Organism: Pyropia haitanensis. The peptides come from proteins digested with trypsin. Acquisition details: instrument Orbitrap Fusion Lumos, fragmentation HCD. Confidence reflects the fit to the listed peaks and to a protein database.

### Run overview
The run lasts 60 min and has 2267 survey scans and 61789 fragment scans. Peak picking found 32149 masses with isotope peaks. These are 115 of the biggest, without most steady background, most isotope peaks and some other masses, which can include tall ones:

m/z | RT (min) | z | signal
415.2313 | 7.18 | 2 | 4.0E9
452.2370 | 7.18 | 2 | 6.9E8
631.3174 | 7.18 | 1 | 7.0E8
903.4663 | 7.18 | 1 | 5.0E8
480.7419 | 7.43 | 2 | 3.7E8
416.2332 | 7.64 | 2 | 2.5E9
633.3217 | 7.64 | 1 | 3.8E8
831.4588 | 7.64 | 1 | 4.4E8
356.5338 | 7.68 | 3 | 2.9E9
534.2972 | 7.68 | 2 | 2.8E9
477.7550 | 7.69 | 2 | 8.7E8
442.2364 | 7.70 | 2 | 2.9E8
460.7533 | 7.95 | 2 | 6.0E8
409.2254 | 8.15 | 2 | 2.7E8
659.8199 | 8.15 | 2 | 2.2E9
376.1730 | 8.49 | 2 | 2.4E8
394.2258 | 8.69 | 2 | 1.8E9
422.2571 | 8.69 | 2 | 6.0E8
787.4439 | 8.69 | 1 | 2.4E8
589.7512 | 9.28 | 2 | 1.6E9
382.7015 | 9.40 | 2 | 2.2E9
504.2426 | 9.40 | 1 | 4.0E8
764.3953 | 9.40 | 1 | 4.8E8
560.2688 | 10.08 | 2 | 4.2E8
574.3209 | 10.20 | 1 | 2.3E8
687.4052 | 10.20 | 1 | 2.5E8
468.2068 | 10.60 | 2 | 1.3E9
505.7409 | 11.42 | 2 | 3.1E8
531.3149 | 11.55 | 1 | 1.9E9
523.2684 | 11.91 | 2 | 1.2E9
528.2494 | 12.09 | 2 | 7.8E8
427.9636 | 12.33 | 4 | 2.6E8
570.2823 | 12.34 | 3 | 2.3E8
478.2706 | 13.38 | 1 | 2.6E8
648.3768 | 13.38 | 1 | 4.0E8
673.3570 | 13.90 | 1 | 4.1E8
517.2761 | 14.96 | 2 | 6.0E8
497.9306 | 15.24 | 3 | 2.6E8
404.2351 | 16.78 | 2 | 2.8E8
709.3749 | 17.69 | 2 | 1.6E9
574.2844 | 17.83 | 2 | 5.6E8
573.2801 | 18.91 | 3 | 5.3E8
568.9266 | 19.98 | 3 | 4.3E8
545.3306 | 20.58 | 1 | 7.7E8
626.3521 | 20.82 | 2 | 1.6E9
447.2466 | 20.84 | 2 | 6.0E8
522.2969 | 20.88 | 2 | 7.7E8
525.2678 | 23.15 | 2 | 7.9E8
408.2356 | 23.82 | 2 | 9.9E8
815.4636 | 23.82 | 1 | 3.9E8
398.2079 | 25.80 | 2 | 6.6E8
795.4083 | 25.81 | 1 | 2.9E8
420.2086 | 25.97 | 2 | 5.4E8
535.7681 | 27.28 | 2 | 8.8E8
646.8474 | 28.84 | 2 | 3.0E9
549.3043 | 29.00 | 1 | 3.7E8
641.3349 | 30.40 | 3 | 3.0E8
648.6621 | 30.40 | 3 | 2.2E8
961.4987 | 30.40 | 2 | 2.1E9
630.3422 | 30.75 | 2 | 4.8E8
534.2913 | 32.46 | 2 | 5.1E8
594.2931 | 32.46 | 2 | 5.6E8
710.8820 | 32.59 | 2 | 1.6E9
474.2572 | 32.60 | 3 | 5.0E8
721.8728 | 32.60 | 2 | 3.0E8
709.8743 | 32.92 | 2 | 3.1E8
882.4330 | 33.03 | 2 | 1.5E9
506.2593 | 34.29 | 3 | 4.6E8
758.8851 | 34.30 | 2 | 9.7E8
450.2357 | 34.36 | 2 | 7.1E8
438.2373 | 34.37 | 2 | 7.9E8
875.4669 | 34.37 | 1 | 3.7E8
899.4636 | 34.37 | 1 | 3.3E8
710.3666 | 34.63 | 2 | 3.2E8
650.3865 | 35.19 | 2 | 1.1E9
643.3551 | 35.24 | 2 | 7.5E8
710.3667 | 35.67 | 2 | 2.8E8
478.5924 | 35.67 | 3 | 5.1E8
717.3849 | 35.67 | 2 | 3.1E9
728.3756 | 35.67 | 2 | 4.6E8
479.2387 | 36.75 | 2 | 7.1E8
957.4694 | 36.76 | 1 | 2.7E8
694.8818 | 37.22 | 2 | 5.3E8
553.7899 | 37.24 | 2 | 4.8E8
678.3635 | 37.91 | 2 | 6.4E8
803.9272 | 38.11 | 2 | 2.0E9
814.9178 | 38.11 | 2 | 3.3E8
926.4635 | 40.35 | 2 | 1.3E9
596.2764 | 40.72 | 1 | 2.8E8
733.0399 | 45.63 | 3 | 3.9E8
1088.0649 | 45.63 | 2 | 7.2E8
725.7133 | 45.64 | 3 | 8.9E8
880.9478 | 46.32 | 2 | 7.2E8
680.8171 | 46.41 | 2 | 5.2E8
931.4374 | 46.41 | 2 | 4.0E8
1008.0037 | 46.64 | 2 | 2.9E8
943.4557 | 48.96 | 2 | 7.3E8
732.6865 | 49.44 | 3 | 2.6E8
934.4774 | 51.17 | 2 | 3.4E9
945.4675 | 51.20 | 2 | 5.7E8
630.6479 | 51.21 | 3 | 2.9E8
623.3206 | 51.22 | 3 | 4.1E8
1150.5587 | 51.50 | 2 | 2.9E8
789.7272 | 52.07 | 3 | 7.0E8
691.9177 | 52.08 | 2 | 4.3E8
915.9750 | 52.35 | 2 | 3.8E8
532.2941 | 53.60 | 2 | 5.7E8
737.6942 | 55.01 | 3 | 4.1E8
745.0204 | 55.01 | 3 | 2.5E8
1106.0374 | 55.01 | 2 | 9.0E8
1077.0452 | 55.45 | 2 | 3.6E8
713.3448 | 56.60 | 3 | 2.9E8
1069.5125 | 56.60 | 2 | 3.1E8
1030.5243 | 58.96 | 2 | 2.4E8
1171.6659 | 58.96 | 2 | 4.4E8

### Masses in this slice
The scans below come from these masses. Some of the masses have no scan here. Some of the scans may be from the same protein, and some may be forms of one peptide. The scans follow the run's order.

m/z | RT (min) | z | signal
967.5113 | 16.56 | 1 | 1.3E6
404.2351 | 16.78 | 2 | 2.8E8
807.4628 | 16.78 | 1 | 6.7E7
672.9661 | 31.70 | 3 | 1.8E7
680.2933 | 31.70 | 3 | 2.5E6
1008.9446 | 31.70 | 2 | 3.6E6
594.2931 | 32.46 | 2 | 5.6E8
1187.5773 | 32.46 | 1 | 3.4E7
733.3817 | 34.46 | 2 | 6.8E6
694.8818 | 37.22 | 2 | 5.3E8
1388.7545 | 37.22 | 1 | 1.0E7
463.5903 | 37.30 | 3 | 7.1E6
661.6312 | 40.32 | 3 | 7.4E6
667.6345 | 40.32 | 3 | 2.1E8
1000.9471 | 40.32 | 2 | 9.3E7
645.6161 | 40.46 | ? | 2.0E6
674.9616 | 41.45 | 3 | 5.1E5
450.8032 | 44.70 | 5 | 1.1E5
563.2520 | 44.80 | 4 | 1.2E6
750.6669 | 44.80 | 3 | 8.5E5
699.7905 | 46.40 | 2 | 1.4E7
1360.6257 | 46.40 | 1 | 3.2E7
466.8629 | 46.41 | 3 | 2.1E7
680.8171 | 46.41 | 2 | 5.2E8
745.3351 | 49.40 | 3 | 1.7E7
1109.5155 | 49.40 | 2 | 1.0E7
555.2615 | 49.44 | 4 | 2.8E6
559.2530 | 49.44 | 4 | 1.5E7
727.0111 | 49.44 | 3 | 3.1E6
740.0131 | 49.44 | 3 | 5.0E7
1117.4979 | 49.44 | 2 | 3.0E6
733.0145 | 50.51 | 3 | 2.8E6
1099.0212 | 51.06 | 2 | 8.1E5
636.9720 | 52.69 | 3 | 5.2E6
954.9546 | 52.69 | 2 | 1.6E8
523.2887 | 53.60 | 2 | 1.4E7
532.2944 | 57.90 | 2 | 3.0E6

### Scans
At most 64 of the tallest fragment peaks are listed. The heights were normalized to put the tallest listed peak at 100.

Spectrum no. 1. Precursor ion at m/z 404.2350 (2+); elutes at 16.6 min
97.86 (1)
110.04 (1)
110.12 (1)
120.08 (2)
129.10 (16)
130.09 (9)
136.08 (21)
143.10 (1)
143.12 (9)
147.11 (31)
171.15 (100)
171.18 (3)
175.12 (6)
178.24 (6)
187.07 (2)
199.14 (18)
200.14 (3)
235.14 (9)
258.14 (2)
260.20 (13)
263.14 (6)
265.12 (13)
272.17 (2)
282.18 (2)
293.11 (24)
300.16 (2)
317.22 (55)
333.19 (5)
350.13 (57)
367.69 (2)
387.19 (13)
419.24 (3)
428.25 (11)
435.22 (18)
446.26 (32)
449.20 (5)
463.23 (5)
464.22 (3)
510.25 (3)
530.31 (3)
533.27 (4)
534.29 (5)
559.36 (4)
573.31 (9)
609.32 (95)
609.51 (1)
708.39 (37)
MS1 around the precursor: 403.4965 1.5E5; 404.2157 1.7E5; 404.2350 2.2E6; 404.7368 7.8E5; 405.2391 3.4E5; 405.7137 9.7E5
Fragment ions:
- 147.11: y1
- 260.20: y2
- 317.22: y3
- 446.26: y4
- 609.32: y5
- 708.39: y6
- 199.14: b2
- 129.10: y1-18
- 130.09: y1-17
- 428.25: y4-18
- 171.15: a2
- 187.07: internal EG
- 235.14: internal VY-28
- 263.14: internal VY
- 265.12: internal YE-28
- 293.11: internal YE
- 300.16: internal EGL
- 350.13: internal YEG
- 449.20: internal VYEG
- 136.08: Y immonium
Interpretation: VVYEGLK
Match confidence: almost certain, 99%
Alternative assignments: none

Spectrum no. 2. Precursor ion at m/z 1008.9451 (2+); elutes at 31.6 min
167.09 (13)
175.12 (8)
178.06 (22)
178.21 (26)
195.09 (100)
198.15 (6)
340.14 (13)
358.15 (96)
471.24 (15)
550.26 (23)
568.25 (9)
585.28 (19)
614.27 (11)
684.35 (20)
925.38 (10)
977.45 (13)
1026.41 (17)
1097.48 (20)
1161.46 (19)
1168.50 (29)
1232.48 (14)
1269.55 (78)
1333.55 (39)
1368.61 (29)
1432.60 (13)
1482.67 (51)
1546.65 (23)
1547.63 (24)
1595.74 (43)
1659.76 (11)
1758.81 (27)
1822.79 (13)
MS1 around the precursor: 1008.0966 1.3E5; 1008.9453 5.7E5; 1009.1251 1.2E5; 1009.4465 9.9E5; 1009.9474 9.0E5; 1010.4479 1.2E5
Fragment ions:
- 175.12: y1
- 614.27: y4
- 1161.46: y9
- 1232.48: y10
- 1333.55: y11
- 1432.60: y12
- 1546.65: y13
- 1659.76: y14
- 1822.79: y15
- 195.09: b2
- 358.15: b3
- 471.24: b4
- 585.28: b5
- 684.35: b6
- 550.26: y4-64
- 1168.50: y10-64
- 1269.55: y11-64
- 1368.61: y12-64
- 1595.74: y14-64
- 1758.81: y15-64
- 340.14: b3-18
- 568.25: b5-17
- 167.09: a2
Interpretation: GHYLNVTAATMEDM[Oxidation]YER
Match confidence: highly likely, 85%
Alternative assignments: GHYLNVTAATM[Oxidation]EDMYER - less likely, 15%
The doubt is over which residue is modified.

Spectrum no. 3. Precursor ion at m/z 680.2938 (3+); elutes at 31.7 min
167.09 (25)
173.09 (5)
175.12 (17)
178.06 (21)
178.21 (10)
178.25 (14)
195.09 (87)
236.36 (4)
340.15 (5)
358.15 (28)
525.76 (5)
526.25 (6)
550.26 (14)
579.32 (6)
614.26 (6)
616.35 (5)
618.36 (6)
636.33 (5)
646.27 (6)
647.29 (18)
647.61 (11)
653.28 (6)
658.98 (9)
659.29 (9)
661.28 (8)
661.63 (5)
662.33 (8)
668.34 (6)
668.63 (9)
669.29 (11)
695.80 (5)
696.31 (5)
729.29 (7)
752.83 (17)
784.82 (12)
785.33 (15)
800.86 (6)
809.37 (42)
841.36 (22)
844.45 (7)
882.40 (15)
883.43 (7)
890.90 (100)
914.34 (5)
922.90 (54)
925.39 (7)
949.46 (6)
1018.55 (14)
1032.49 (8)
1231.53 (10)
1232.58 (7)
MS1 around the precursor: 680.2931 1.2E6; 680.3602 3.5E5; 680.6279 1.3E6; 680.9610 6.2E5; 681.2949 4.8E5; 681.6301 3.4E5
Fragment ions: none
Interpretation: not identified

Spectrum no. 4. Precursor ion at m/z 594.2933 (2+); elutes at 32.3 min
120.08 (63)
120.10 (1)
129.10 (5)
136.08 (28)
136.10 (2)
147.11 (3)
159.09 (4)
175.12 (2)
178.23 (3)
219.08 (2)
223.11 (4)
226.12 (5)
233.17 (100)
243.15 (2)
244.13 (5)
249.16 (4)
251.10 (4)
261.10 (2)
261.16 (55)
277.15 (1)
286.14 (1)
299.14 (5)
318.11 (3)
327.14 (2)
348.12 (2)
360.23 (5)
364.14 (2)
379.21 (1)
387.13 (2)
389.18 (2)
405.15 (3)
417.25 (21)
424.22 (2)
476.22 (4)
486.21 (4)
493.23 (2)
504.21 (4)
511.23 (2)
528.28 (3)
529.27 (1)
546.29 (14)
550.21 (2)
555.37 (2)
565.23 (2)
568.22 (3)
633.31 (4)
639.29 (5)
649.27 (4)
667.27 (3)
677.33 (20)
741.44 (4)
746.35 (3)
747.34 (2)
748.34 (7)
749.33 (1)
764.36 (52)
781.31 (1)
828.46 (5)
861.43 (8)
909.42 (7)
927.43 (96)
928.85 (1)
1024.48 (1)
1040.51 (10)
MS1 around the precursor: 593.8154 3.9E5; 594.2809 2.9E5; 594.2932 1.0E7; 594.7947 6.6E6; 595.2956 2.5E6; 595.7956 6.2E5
Fragment ions:
- 147.11: y1
- 360.23: y3
- 417.25: y4
- 546.29: y5
- 677.33: y6
- 764.36: y7
- 1040.51: y9
- 261.16: b2
- 927.43: b8
- 129.10: y1-18
- 244.13: y2-17
- 528.28: y5-18
- 529.27: y5-17
- 746.35: y7-18
- 747.34: y7-17
- 243.15: b2-18
- 909.42: b8-18
- 233.17: a2
- 219.08: internal SM
- 223.11: internal YS-28
- 249.16: internal LY-28
- 251.10: internal YS
- 277.15: internal LY
- 286.14: internal EGV
- 318.11: internal MEG
- 348.12: internal SME
- 405.15: internal SMEG
- 120.08: F immonium
- 136.08: Y immonium
Interpretation: FLYSMEGVNK
Match confidence: almost certain, 99%
Alternative assignments: none

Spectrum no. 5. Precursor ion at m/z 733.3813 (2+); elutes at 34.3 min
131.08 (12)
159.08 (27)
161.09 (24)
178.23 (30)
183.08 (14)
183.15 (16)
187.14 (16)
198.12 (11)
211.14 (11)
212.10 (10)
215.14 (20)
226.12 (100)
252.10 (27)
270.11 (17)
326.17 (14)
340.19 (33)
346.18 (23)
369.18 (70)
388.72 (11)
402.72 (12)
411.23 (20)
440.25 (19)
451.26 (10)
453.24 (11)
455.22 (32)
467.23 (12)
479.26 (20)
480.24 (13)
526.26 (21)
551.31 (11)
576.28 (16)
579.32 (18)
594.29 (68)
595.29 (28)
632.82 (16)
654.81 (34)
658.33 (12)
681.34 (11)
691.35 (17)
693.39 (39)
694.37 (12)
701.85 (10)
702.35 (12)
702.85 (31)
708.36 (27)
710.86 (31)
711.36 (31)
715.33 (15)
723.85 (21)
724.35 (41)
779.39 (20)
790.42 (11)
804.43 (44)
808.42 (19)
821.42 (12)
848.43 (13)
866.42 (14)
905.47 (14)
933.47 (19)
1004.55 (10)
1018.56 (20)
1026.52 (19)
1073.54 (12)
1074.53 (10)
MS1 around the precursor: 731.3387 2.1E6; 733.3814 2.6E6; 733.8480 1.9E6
Fragment ions:
- 161.09: y2
- 1026.52: y11
- 215.14: b2
- 440.25: b4
- 693.39: b7
- 808.42: b8
- 905.47: b9
- 1018.56: b10
- 790.42: b8-18
- 187.14: a2
Interpretation: ITPQPGVDPIEASAA
Match confidence: almost certain, 99%
Alternative assignments: none

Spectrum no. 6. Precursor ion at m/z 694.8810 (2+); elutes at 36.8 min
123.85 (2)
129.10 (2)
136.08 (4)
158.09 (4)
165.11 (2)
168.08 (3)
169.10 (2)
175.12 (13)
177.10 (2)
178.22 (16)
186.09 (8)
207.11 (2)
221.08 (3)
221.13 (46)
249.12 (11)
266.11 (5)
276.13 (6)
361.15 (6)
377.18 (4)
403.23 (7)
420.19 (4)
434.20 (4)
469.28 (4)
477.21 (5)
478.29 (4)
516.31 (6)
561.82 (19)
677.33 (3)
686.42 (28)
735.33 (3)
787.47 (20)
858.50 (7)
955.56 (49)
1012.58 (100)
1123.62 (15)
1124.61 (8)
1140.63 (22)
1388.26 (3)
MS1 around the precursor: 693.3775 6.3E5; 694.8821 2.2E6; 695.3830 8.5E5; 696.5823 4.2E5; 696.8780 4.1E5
Fragment ions:
- 175.12: y1
- 403.23: y3
- 516.31: y4
- 686.42: y6
- 787.47: y7
- 858.50: y8
- 955.56: y9
- 478.29: y9^2
- 1012.58: y10
- 1140.63: y11
- 249.12: b2
- 377.18: b3
- 434.20: b4
- 158.09: y1-17
- 469.28: y9-18^2
- 1123.62: y11-17
- 561.82: y11-18^2
- 221.13: a2
- 169.10: internal PA
- 186.09: internal QG
- 276.13: internal FQ
Interpretation: TFQGPATGLIVER
Match confidence: almost certain, 99%
Alternative assignments: none

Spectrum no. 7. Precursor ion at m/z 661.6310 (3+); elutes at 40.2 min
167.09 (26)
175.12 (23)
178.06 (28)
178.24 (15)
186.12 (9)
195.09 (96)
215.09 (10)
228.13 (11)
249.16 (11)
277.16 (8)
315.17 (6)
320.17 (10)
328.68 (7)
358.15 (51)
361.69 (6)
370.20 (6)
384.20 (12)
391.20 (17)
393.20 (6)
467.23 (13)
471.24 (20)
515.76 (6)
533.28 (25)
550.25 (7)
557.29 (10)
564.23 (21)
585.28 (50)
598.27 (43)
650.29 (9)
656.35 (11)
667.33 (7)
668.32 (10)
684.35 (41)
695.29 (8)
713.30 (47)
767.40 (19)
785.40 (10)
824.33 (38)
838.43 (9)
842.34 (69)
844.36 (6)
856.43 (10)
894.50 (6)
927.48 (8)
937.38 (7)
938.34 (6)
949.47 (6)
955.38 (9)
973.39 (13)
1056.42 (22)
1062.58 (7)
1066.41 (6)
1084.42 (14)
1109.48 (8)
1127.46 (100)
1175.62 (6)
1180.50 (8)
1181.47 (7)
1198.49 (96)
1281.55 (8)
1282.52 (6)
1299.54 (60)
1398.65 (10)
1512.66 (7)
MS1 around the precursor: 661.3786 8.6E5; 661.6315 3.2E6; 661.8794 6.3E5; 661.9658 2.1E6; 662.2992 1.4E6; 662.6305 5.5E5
Compared with scan 2, this peptide measures about 34.00 Da lighter. Shared peaks include that scan's b2, b3, b4, b5, b6 and y1. Shifted by that mass: scan 2's y9 to 1127.46, y10 to 1198.49, y11 to 1299.54, y13 to 1512.66.
Fragment ions:
- 175.12: y1
- 467.23: y3
- 598.27: y4
- 713.30: y5
- 842.34: y6
- 973.39: y7
- 1056.42: y8
- 1127.46: y9
- 564.23: y9^2
- 1198.49: y10
- 1299.54: y11
- 1512.66: y13
- 195.09: b2
- 358.15: b3
- 471.24: b4
- 585.28: b5
- 684.35: b6
- 785.40: b7
- 393.20: b7^2
- 856.43: b8
- 927.48: b9
- 695.29: y5-18
- 824.33: y6-18
- 955.38: y7-18
- 1180.50: y10-18
- 1181.47: y10-17
- 1282.52: y11-17
- 667.33: b6-17
- 767.40: b7-18
- 384.20: b7-18^2
- 838.43: b8-18
- 167.09: a2
- 557.29: a5
- 656.35: a6
- 215.09: internal T[Dehydrated]M
- 228.13: internal LN
- 249.16: internal YL-28
- 277.16: internal YL
- 315.17: internal NVT
- 391.20: internal YLN
Interpretation: GHYLNVTAAT[Dehydrated]MEDMYER
Match confidence: highly likely, 90%
Alternative assignments: none

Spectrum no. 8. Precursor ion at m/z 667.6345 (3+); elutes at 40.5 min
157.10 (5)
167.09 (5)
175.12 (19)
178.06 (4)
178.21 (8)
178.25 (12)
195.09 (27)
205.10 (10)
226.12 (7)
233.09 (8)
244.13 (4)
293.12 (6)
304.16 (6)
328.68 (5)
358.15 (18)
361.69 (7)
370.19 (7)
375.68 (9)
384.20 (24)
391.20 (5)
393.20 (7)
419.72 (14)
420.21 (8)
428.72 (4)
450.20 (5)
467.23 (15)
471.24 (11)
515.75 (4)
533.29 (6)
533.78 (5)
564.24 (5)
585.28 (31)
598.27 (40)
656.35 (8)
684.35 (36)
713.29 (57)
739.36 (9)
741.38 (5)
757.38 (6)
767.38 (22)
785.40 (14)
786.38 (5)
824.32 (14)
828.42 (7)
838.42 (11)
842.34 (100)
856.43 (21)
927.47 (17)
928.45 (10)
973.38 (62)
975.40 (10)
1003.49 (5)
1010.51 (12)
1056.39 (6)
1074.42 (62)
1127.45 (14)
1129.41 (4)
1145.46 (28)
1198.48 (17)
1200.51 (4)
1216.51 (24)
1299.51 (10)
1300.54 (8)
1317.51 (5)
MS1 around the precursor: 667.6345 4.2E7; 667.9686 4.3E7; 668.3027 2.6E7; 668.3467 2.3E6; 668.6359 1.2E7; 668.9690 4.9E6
Compared with scan 2, this peptide measures about 15.99 Da lighter. Shared peaks include scan 2's b2, b3, b4, b5, b6 and y1. Moved by the same mass: that scan's y4 to 598.27, y9 to 1145.46, y10 to 1216.51.
Fragment ions:
- 175.12: y1
- 467.23: y3
- 598.27: y4
- 713.29: y5
- 842.34: y6
- 973.38: y7
- 1074.42: y8
- 1145.46: y9
- 1216.51: y10
- 195.09: b2
- 358.15: b3
- 471.24: b4
- 585.28: b5
- 684.35: b6
- 785.40: b7
- 393.20: b7^2
- 856.43: b8
- 428.72: b8^2
- 927.47: b9
- 450.20: y3-17
- 824.32: y6-18
- 1127.45: y9-18
- 1198.48: y10-18
- 767.38: b7-18
- 384.20: b7-18^2
- 838.42: b8-18
- 419.72: b8-18^2
- 1010.51: b10-18
- 167.09: a2
- 656.35: a6
- 205.10: internal TM-28
- 226.12: internal TAA-18
- 233.09: internal TM
- 244.13: internal TAA
- 293.12: internal YE
- 391.20: internal YLN
Interpretation: GHYLNVTAATMEDMYER
Match confidence: almost certain, 99%
Alternative assignments: none

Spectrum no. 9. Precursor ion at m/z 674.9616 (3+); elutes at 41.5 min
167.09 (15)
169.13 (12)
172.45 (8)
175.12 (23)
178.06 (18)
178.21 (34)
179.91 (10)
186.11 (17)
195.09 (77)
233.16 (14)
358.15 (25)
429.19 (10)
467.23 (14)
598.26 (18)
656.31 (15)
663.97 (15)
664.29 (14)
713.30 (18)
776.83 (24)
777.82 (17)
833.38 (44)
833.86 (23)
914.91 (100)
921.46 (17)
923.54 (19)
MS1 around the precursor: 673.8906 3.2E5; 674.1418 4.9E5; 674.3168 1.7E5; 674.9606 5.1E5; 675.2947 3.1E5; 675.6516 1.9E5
Fragment ions:
- 175.12: y1
- 467.23: y3
- 598.26: y4
- 713.30: y5
- 776.83: y13^2
- 833.38: y14^2
- 914.91: y15^2
- 195.09: b2
- 358.15: b3
- 167.09: a2
Interpretation: GHYLNVTAATMEDMYER with a sodium ion in place of a proton (+21.982 Da); the site is not settled
Match confidence: about even, 40%
Alternative assignments: none

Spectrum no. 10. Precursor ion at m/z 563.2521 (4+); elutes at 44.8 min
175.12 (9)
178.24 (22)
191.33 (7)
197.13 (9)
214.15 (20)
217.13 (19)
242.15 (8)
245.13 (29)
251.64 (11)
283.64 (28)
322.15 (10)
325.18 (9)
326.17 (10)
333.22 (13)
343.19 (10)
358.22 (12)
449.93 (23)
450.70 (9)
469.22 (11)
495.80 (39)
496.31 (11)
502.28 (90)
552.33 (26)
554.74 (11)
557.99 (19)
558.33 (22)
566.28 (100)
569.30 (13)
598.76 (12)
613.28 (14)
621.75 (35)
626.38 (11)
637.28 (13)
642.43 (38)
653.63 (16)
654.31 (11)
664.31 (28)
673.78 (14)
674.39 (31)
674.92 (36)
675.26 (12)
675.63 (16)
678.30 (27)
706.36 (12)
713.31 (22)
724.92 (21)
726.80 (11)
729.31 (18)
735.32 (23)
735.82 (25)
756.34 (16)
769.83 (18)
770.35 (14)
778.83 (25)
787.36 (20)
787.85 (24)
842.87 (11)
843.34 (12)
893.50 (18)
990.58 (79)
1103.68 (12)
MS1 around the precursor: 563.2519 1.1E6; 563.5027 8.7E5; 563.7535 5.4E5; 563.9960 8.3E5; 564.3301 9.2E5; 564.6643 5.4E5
Fragment ions:
- 175.12: y1
- 322.15: y2
- 469.22: y3
- 566.28: y4
- 283.64: y4^2
- 621.75: b11^2
- 678.30: b12^2
- 735.32: b13^2
- 778.83: b14^2
- 842.87: b15^2
- 502.28: y4-64
- 251.64: y4-64^2
- 726.80: b13-17^2
- 769.83: b14-18^2
- 735.82: b13^2 13C
Interpretation: GGLDFLKDDENINSQPFM[Oxidation]R plus a calcium ion in place of two protons (+37.947 Da), site not determined
Match confidence: about even, 40%
Alternative assignments: none

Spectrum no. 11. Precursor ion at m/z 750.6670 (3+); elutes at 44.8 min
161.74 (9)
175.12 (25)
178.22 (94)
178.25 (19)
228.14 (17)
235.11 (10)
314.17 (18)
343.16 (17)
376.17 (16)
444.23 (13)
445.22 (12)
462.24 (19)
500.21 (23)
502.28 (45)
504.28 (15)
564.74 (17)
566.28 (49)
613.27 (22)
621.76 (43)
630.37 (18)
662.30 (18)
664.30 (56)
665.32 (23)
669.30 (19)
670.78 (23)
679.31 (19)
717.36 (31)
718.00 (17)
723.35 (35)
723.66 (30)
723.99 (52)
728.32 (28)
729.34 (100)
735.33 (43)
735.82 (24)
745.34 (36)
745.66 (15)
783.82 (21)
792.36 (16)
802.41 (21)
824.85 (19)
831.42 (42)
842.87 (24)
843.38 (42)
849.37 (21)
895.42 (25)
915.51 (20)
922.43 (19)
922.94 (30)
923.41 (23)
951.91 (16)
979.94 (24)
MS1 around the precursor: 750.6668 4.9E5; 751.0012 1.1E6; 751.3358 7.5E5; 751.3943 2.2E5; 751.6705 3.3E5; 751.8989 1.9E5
Fragment ions:
- 175.12: y1
- 566.28: y4
- 895.42: y7
- 228.14: b3
- 343.16: b4
- 500.21: b9^2
- 564.74: b10^2
- 621.76: b11^2
- 735.33: b13^2
- 842.87: b15^2
- 502.28: y4-64
- 831.42: y7-64
- 669.30: b12-18^2
- 729.34: precursor-64^3
- 843.38: b15^2 13C
Interpretation: GGLDFLKDDENINSQPFM[Oxidation]R, carrying a calcium ion in place of two protons (+37.947 Da) at an undetermined site
Match confidence: highly likely, 90%
Alternative assignments: none

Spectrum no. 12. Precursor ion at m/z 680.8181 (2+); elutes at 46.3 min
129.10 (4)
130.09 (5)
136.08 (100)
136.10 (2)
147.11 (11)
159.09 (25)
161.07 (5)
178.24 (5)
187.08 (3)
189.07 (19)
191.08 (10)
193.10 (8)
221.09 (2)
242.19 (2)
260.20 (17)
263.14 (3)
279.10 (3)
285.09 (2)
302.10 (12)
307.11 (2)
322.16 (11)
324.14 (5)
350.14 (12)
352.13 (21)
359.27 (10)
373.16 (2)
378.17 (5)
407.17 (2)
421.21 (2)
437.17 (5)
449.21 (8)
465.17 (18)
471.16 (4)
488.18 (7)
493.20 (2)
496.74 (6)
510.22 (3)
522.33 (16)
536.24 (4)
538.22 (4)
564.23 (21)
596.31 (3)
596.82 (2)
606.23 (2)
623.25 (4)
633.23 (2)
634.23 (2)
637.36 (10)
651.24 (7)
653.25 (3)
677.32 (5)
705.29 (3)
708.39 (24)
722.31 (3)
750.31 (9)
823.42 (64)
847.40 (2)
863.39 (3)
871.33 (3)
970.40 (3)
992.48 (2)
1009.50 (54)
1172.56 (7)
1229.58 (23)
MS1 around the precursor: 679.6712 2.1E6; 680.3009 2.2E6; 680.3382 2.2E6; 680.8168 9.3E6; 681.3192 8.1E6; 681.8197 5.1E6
Fragment ions:
- 147.11: y1
- 260.20: y2
- 359.27: y3
- 522.33: y4
- 637.36: y5
- 708.39: y6
- 823.42: y7
- 1009.50: y8
- 1172.56: y9
- 1229.58: y10
- 189.07: b2
- 352.13: b3
- 538.22: b4
- 653.25: b5
- 129.10: y1-18
- 130.09: y1-17
- 242.19: y2-18
- 992.48: y8-17
- 496.74: y8-17^2
- 161.07: a2
- 324.14: a3
- 510.22: a4
- 193.10: internal GY-28
- 221.09: internal GY
- 263.14: internal YV
- 279.10: internal DY
- 373.16: internal WDA
- 378.17: internal DYV
- 407.17: internal GYW
- 449.21: internal ADYV
- 488.18: internal WDAD
- 136.08: Y immonium
- 159.09: W immonium
Interpretation: MGYWDADYVIK
Match confidence: almost certain, 99%
Alternative assignments: none

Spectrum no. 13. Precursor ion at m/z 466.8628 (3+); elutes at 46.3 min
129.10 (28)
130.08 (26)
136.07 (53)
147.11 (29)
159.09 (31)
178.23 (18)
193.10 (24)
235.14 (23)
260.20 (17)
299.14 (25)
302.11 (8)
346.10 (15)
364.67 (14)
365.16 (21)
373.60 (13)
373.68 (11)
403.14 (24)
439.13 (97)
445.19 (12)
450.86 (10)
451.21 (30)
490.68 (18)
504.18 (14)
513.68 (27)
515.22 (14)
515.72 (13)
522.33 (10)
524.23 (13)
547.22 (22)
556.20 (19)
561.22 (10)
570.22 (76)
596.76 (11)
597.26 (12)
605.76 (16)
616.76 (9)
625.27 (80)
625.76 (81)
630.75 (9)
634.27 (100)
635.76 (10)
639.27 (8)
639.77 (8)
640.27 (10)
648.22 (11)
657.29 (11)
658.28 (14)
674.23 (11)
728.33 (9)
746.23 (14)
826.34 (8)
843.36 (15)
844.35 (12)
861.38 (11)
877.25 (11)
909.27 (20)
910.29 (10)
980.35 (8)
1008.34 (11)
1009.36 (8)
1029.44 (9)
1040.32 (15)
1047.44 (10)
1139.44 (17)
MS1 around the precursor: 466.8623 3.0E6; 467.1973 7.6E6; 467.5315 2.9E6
Against scan 12, the neutral mass is about 37.94 Da heavier. Shared peaks include that scan's y1, y2 and y4. Moved by the same mass: that scan's y7 to 861.38, y8 to 1047.44.
Fragment ions:
- 147.11: y1
- 260.20: y2
- 522.33: y4
- 373.68: y6^2
- 861.38: y7
- 1047.44: y8
- 524.23: y8^2
- 605.76: y9^2
- 634.27: y10^2
- 877.25: b7
- 1040.32: b8
- 129.10: y1-18
- 130.08: y1-17
- 657.29: y5-18
- 658.28: y5-17
- 728.33: y6-18
- 364.67: y6-18^2
- 365.16: y6-17^2
- 843.36: y7-18
- 844.35: y7-17
- 1029.44: y8-18
- 515.22: y8-18^2
- 515.72: y8-17^2
- 596.76: y9-18^2
- 625.27: y10-18^2
- 625.76: y10-17^2
- 136.07: Y immonium
- 159.09: W immonium
- 597.26: y9-18^2 13C
Interpretation: MGYWDADYVIK, carrying a calcium ion in place of two protons (+37.947 Da) at an undetermined site
Match confidence: highly likely, 90%
Alternative assignments: none

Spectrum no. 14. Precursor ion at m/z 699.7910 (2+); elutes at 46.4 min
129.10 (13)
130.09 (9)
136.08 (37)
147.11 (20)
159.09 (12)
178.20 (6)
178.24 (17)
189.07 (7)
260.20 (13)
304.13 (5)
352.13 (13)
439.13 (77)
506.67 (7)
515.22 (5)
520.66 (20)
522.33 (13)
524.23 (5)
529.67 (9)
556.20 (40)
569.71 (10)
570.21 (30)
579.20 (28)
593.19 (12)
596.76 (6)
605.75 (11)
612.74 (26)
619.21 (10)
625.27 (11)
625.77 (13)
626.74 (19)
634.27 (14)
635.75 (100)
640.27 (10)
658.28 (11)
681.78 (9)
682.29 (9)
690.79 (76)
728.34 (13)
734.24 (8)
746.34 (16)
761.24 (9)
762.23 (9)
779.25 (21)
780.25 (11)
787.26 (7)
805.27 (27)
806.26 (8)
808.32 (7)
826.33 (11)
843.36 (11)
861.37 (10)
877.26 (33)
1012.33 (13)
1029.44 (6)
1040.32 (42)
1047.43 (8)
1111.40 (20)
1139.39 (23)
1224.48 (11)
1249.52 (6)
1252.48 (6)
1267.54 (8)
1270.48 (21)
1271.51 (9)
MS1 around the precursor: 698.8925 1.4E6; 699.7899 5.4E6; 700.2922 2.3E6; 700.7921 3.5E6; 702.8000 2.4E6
The same neutral mass as scan 13, at another charge and at about the same time. The peaks in common include scan 13's y1, y2, y4, y7, y8, y8^2, y9^2 and y10^2.
Fragment ions:
- 147.11: y1
- 260.20: y2
- 522.33: y4
- 746.34: y6
- 861.37: y7
- 1047.43: y8
- 524.23: y8^2
- 605.75: y9^2
- 1267.54: y10
- 634.27: y10^2
- 189.07: b2
- 352.13: b3
- 877.26: b7
- 1040.32: b8
- 1139.39: b9
- 1252.48: b10
- 129.10: y1-18
- 130.09: y1-17
- 658.28: y5-17
- 728.34: y6-18
- 843.36: y7-18
- 1029.44: y8-18
- 515.22: y8-18^2
- 596.76: y9-18^2
- 1249.52: y10-18
- 625.27: y10-18^2
- 625.77: y10-17^2
- 1224.48: a10
- 690.79: precursor-18^2
- 136.08: Y immonium
- 159.09: W immonium
Interpretation: MGYWDADYVIK with a calcium ion in place of two protons (+37.947 Da) (unlocalised)
Match confidence: highly likely, 90%
Alternative assignments: none

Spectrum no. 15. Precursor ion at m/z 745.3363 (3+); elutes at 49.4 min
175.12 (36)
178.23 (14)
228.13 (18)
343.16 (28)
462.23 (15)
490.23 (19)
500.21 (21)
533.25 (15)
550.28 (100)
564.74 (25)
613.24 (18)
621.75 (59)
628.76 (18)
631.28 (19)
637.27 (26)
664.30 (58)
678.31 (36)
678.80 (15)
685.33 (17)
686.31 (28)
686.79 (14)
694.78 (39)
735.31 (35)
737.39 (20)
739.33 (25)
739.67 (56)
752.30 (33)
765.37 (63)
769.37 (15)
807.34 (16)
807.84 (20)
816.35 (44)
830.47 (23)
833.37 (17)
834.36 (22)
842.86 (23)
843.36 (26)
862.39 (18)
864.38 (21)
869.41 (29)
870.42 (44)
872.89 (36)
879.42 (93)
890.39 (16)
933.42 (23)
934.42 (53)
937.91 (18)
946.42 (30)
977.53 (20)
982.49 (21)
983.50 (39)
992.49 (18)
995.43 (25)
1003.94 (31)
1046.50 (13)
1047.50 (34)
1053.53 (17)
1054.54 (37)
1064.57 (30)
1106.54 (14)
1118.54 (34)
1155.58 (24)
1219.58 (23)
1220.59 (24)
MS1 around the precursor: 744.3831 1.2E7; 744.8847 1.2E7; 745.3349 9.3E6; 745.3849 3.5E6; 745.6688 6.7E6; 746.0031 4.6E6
Relative to scan 11, this peptide measures about 15.99 Da lighter. Shared peaks include scan 11's b3, b4, b9^2, b10^2, b11^2, b13^2, b15^2 and y1. Moved by the same mass: that scan's y4 to 550.28, y7 to 879.42.
Fragment ions:
- 175.12: y1
- 550.28: y4
- 765.37: y6
- 879.42: y7
- 992.49: y8
- 1106.54: y9
- 694.78: y11^2
- 752.30: y12^2
- 816.35: y13^2
- 872.89: y14^2
- 946.42: y15^2
- 1003.94: y16^2
- 228.13: b3
- 343.16: b4
- 490.23: b5
- 500.21: b9^2
- 564.74: b10^2
- 621.75: b11^2
- 735.31: b13^2
- 842.86: b15^2
- 533.25: y4-17
- 862.39: y7-17
- 807.34: y13-18^2
- 807.84: y13-17^2
- 864.38: y14-17^2
- 937.91: y15-17^2
- 995.43: y16-17^2
- 613.24: b11-17^2
- 462.23: a5
- 739.33: precursor-18^3
- 739.67: precursor-17^3
- 843.36: b15^2 13C
Interpretation: GGLDFLKDDENINSQPFMR with a calcium ion in place of two protons (+37.947 Da); the site is not settled
Match confidence: highly likely, 90%
Alternative assignments: none

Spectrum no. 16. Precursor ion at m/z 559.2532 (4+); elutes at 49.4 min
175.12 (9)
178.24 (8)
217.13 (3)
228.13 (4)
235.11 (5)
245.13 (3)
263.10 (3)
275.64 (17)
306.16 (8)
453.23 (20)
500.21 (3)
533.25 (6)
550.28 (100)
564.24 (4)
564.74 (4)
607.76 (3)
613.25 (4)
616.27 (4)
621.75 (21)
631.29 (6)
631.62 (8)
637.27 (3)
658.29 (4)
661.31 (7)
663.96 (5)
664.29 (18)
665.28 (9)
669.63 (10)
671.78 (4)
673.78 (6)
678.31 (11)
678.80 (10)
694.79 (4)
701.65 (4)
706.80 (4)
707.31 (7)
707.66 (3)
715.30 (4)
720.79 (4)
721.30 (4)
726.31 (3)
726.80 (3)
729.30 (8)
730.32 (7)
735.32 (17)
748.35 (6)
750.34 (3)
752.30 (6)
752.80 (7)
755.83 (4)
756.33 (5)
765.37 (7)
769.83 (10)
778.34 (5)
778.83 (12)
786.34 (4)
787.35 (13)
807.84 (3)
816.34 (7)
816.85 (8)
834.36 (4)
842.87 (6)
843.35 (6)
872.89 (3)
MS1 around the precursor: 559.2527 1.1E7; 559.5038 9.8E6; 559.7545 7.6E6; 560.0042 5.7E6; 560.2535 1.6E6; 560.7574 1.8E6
Same neutral mass as scan 15, at another charge and at about the same time. Shared peaks include that scan's b15^2, y1, y4, y6, y11^2, y12^2, y13^2 and y14^2.
Fragment ions:
- 175.12: y1
- 306.16: y2
- 453.23: y3
- 550.28: y4
- 275.64: y4^2
- 765.37: y6
- 694.79: y11^2
- 752.30: y12^2
- 816.34: y13^2
- 872.89: y14^2
- 631.29: y15^3
- 669.63: y16^3
- 707.31: y17^3
- 726.31: y18^3
- 228.13: b3
- 500.21: b9^2
- 564.74: b10^2
- 621.75: b11^2
- 678.31: b12^2
- 735.32: b13^2
- 778.83: b14^2
- 842.87: b15^2
- 533.25: y4-17
- 661.31: y5-17
- 748.35: y6-17
- 807.84: y13-17^2
- 613.25: b11-17^2
- 726.80: b13-17^2
- 769.83: b14-18^2
- 834.36: b15-17^2
- 235.11: internal DF-28
- 263.10: internal DF
- 631.62: y15^3 13C
- 752.80: y12^2 13C
- 816.85: y13^2 13C
Interpretation: GGLDFLKDDENINSQPFMR with a calcium ion in place of two protons (+37.947 Da); the site is not settled
Match confidence: highly likely, 90%
Alternative assignments: none

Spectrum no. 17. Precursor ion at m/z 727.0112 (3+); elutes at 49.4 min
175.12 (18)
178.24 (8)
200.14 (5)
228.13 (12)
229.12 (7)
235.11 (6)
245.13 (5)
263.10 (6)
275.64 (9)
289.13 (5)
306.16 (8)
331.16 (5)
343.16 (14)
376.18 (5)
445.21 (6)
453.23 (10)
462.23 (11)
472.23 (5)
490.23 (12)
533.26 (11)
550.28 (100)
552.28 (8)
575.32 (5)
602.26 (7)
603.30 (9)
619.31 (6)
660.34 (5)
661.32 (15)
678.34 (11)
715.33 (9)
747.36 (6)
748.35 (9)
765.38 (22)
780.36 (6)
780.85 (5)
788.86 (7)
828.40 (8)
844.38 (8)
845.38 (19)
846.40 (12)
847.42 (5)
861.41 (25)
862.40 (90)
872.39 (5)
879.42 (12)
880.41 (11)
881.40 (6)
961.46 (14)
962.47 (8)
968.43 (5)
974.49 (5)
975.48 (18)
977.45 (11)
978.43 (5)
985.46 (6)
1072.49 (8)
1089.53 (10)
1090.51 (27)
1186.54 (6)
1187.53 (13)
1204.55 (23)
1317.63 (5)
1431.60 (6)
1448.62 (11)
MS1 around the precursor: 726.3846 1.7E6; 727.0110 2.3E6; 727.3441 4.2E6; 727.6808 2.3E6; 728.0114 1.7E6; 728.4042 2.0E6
Fragment ions: none
Interpretation: unidentified

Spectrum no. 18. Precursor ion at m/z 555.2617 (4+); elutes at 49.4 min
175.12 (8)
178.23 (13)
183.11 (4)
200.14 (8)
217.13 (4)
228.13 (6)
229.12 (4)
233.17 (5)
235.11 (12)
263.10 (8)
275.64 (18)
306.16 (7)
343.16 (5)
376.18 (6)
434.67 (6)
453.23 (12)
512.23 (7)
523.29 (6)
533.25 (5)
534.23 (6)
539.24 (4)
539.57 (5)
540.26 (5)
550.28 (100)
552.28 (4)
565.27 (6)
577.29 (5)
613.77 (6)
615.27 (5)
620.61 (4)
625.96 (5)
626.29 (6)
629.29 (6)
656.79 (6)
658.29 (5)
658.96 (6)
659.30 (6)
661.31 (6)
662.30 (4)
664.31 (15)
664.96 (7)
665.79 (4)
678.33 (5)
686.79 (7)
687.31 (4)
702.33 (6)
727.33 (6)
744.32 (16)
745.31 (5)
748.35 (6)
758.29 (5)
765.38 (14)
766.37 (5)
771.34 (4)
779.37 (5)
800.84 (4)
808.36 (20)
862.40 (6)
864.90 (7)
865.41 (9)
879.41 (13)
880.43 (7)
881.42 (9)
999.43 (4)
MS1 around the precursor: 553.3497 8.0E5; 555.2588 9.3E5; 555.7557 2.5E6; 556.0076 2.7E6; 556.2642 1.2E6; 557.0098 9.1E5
Relative to scan 16, this peptide measures about 15.97 Da lighter. The peaks in common include scan 16's b3, y1, y2, y3, y4, y4^2 and y6. Shifted by that mass, divided by the ion's charge: that scan's b11^2 to 613.77, b13^2 to 727.33, y11^2 to 686.79, y12^2 to 744.32, y13^2 to 808.36.
Fragment ions:
- 175.12: y1
- 306.16: y2
- 453.23: y3
- 550.28: y4
- 275.64: y4^2
- 678.33: y5
- 765.38: y6
- 879.41: y7
- 629.29: y10^2
- 686.79: y11^2
- 744.32: y12^2
- 808.36: y13^2
- 539.24: y13^3
- 864.90: y14^2
- 625.96: y15^3
- 664.31: y16^3
- 228.13: b3
- 343.16: b4
- 613.77: b11^2
- 727.33: b13^2
- 533.25: y4-17
- 661.31: y5-17
- 748.35: y6-17
- 862.40: y7-17
- 200.14: a3
- 229.12: internal LD
- 235.11: internal DF-28
- 263.10: internal DF
- 539.57: y13^3 13C
- 865.41: y14^2 13C
Interpretation: GGLDFLKDDENINSQPFMR with a sodium ion in place of a proton (+21.982 Da); the site is not settled
Match confidence: highly likely, 90%
Alternative assignments: none

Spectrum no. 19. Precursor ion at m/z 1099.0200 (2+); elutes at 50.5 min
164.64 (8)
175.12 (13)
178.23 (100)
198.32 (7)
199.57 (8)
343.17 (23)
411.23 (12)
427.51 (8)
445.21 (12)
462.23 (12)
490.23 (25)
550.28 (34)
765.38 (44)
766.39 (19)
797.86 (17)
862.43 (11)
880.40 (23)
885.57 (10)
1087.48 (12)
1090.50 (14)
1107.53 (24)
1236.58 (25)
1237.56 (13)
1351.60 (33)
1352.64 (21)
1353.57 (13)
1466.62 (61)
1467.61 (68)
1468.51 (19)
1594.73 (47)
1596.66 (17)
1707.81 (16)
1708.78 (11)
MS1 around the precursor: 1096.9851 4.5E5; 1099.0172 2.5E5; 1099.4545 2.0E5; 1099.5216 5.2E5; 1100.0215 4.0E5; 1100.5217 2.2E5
Against scan 18, this peptide measures about 20.99 Da lighter. Shared peaks include scan 18's b4, y1, y4 and y6. Moved by the same mass, divided by the ion's charge: scan 18's y13^2 to 797.86.
Fragment ions:
- 175.12: y1
- 550.28: y4
- 765.38: y6
- 880.40: y7
- 1107.53: y9
- 1236.58: y10
- 1351.60: y11
- 1466.62: y12
- 1594.73: y13
- 797.86: y13^2
- 1707.81: y14
- 343.17: b4
- 490.23: b5
- 1090.50: b10
Interpretation: GGLDFLKDDENIN[Deamidated]SQPFMR
Match confidence: almost certain, 98%
Alternative assignments: none

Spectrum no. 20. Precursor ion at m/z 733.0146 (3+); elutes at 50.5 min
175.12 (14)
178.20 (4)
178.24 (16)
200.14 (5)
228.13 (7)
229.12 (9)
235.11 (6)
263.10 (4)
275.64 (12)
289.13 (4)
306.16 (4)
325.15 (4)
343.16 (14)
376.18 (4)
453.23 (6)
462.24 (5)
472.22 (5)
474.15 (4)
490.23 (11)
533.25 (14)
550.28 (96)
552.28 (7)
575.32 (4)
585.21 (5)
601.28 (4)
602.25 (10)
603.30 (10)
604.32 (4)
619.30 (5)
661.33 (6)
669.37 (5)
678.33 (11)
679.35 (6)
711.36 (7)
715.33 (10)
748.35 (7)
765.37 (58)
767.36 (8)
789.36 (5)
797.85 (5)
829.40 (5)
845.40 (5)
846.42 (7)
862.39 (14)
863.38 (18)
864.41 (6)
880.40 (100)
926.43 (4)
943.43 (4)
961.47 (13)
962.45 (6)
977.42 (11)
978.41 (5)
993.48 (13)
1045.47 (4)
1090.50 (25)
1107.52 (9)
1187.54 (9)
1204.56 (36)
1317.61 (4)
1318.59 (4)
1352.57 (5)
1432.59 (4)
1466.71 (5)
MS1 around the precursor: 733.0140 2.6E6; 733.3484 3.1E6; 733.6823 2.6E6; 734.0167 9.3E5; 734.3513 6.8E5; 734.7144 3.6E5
Same neutral mass as scan 19, at another charge and at about the same time. The peaks in common include that scan's b5, b10, y1, y4, y6, y7, y9 and y13^2.
Fragment ions:
- 175.12: y1
- 306.16: y2
- 453.23: y3
- 550.28: y4
- 275.64: y4^2
- 678.33: y5
- 765.37: y6
- 880.40: y7
- 993.48: y8
- 1107.52: y9
- 797.85: y13^2
- 228.13: b3
- 343.16: b4
- 490.23: b5
- 961.47: b9
- 1090.50: b10
- 1204.56: b11
- 1317.61: b12
- 289.13: y2-17
- 533.25: y4-17
- 748.35: y6-17
- 862.39: y7-18
- 863.38: y7-17
- 789.36: y13-17^2
- 845.40: y14-18^2
- 325.15: b4-18
- 472.22: b5-18
- 829.40: b8-17
- 1187.54: b11-17
- 200.14: a3
- 229.12: internal LD
- 235.11: internal DF-28
- 263.10: internal DF
- 474.15: internal DDEN
Interpretation: GGLDFLKDDENIN[Deamidated]SQPFMR
Match confidence: almost certain, 99%
Alternative assignments: none

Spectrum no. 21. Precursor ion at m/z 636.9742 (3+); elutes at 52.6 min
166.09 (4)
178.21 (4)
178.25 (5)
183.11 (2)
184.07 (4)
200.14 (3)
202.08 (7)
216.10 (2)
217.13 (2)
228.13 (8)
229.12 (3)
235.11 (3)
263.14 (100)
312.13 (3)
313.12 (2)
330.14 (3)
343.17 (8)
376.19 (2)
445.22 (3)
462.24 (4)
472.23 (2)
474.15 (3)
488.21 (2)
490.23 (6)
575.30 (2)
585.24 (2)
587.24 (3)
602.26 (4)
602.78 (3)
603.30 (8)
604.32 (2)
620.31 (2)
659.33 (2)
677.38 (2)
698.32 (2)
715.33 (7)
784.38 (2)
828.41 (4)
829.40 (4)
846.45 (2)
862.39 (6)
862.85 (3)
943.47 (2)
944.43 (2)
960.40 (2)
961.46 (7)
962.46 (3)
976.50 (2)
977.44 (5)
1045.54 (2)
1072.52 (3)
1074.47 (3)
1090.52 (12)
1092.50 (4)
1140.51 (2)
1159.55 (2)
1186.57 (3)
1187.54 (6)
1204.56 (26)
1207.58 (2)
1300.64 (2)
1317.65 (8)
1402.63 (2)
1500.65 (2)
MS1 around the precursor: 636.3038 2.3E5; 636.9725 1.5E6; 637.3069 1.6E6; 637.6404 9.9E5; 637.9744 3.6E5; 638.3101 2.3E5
Relative to scan 20, the neutral mass is about 288.12 Da lighter. Recurring here: scan 20's b3, b4, b5, b9, b10 and b11.
Fragment ions:
- 166.09: y1
- 263.14: y2
- 228.13: b3
- 343.17: b4
- 490.23: b5
- 846.45: b8
- 961.46: b9
- 1090.52: b10
- 1204.56: b11
- 602.78: b11^2
- 1317.65: b12
- 659.33: b12^2
- 1402.63: y12-17
- 828.41: b8-18
- 829.40: b8-17
- 943.47: b9-18
- 944.43: b9-17
- 472.23: b9-18^2
- 1072.52: b10-18
- 1186.57: b11-18
- 1187.54: b11-17
- 1300.64: b12-17
- 200.14: a3
- 462.24: a5
- 184.07: internal NS-18
- 202.08: internal NS
- 216.10: internal SQ
- 229.12: internal LD
- 312.13: internal NSQ-18
- 330.14: internal NSQ
- 376.19: internal LDF
- 474.15: internal DDEN
- 488.21: internal KDDE
Interpretation: GGLDFLKDDENINSQPF
Match confidence: almost certain, 99%
Alternative assignments: none

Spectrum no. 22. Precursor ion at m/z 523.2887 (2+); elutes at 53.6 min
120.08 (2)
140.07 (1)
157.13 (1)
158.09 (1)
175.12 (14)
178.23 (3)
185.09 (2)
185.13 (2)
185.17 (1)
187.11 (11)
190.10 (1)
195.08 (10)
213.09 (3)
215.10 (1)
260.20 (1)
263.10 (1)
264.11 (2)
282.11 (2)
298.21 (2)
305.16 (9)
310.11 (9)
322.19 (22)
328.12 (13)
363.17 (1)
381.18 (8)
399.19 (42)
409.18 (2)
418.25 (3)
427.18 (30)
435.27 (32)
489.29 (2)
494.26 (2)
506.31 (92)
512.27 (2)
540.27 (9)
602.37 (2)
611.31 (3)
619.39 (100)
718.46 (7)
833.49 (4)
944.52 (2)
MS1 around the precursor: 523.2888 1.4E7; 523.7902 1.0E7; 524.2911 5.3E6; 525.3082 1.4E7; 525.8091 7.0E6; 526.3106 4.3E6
Fragment ions:
- 175.12: y1
- 322.19: y2
- 435.27: y3
- 506.31: y4
- 619.39: y5
- 718.46: y6
- 833.49: y7
- 213.09: b2
- 328.12: b3
- 427.18: b4
- 540.27: b5
- 611.31: b6
- 158.09: y1-17
- 305.16: y2-17
- 418.25: y3-17
- 489.29: y4-17
- 602.37: y5-17
- 195.08: b2-18
- 310.11: b3-18
- 409.18: b4-18
- 185.09: a2
- 399.19: a4
- 512.27: a5
- 157.13: internal LA-28
- 185.13: internal LA
- 187.11: internal DV-28
- 215.10: internal DV
- 298.21: internal LAL
- 120.08: F immonium
Interpretation: ET[Dehydrated]DVLALFR
Match confidence: more likely than not, 70%
Alternative assignments: E[Dehydrated]TDVLALFR - less likely, 20%
The doubt is over which residue is modified.

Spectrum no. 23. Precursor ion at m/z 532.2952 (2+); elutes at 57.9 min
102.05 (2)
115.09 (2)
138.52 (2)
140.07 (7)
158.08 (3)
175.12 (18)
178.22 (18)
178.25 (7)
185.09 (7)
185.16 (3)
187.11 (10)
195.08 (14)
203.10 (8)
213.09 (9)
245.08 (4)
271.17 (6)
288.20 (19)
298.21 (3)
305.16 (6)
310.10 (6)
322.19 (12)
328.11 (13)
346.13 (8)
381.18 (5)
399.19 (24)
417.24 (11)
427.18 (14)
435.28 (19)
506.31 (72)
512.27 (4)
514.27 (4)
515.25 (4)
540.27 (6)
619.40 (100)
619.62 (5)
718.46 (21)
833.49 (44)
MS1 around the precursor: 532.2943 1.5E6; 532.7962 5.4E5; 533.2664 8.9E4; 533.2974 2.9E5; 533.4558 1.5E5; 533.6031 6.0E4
Fragment ions:
- 175.12: y1
- 322.19: y2
- 435.28: y3
- 506.31: y4
- 619.40: y5
- 718.46: y6
- 833.49: y7
- 346.13: b3
- 305.16: y2-17
- 213.09: b2-18
- 328.11: b3-18
- 427.18: b4-18
- 540.27: b5-18
- 102.05: a1
- 203.10: a2
Interpretation: ETDVLALFR
Match confidence: almost certain, 99%
Alternative assignments: none

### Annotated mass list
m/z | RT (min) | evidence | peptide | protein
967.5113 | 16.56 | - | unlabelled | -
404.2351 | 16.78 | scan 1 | VVYEGLK | rbcL
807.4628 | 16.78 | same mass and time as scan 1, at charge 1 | VVYEGLK | rbcL
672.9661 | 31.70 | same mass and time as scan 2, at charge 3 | GHYLNVTAATMEDM[Oxidation]YER (site uncertain) | rbcL
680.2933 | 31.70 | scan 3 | unlabelled | -
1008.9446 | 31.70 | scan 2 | GHYLNVTAATMEDM[Oxidation]YER (site uncertain) | rbcL
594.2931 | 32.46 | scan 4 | FLYSMEGVNK | rbcL
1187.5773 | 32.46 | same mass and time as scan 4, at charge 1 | FLYSMEGVNK | rbcL
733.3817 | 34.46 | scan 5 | ITPQPGVDPIEASAA | rbcL
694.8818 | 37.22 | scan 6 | TFQGPATGLIVER | rbcL
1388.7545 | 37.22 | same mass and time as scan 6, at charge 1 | TFQGPATGLIVER | rbcL
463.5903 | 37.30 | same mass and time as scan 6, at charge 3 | TFQGPATGLIVER | rbcL
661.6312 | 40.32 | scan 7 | GHYLNVTAAT[Dehydrated]MEDMYER | rbcL
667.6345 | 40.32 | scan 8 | GHYLNVTAATMEDMYER | rbcL
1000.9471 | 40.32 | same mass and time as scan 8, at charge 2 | GHYLNVTAATMEDMYER | rbcL
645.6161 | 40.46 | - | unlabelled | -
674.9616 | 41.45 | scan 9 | GHYLNVTAATMEDMYER with a sodium ion in place of a proton (+21.982 Da) (unlocalised) (only a guess) | rbcL, if the peptide is right
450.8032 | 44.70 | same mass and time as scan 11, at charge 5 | GGLDFLKDDENINSQPFM[Oxidation]R with a calcium ion in place of two protons (+37.947 Da); the site is not settled | rbcL
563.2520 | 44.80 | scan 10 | GGLDFLKDDENINSQPFM[Oxidation]R, carrying a calcium ion in place of two protons (+37.947 Da) at an undetermined site (only a guess) | rbcL, if the peptide is right
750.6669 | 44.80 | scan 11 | GGLDFLKDDENINSQPFM[Oxidation]R with a calcium ion in place of two protons (+37.947 Da); the site is not settled | rbcL
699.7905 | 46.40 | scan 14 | MGYWDADYVIK plus a calcium ion in place of two protons (+37.947 Da), site not determined | rbcL
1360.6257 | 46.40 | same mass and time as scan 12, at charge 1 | MGYWDADYVIK | rbcL
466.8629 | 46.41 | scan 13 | MGYWDADYVIK and a calcium ion in place of two protons (+37.947 Da), position not fixed by the fragments | rbcL
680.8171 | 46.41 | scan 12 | MGYWDADYVIK | rbcL
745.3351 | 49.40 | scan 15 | GGLDFLKDDENINSQPFMR with a calcium ion in place of two protons (+37.947 Da) (unlocalised) | rbcL
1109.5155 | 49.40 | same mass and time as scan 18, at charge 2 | GGLDFLKDDENINSQPFMR with a sodium ion in place of a proton (+21.982 Da) (unlocalised) | rbcL
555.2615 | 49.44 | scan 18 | GGLDFLKDDENINSQPFMR with a sodium ion in place of a proton (+21.982 Da) (unlocalised) | rbcL
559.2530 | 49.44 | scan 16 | GGLDFLKDDENINSQPFMR and a calcium ion in place of two protons (+37.947 Da), position not fixed by the fragments | rbcL
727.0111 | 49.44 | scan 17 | unlabelled | -
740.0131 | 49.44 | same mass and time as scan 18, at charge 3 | GGLDFLKDDENINSQPFMR with a sodium ion in place of a proton (+21.982 Da) (unlocalised) | rbcL
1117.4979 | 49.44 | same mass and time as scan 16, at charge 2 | GGLDFLKDDENINSQPFMR, carrying a calcium ion in place of two protons (+37.947 Da) at an undetermined site | rbcL
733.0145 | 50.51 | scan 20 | GGLDFLKDDENIN[Deamidated]SQPFMR | rbcL
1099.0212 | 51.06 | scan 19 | GGLDFLKDDENIN[Deamidated]SQPFMR | rbcL
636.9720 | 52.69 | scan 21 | GGLDFLKDDENINSQPF | rbcL
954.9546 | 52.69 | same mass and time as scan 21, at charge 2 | GGLDFLKDDENINSQPF | rbcL
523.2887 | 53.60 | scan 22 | ET[Dehydrated]DVLALFR (site uncertain) | rbcL
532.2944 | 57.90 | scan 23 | ETDVLALFR | rbcL

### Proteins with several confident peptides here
- Scans 1, 2, 4, 5, 6, 7, 8, 11, 12, 13, 14, 15, 16, 18, 19, 20, 21, 22 and 23: 9 peptides of Ribulose bisphosphate carboxylase large chain (rbcL, Q760R5, Pyropia haitanensis). These scans cover residues 26-60, 151-163, 192-217, 222-231 and 241-257 of its 488 residues. Scans 9 and 10 may belong here too.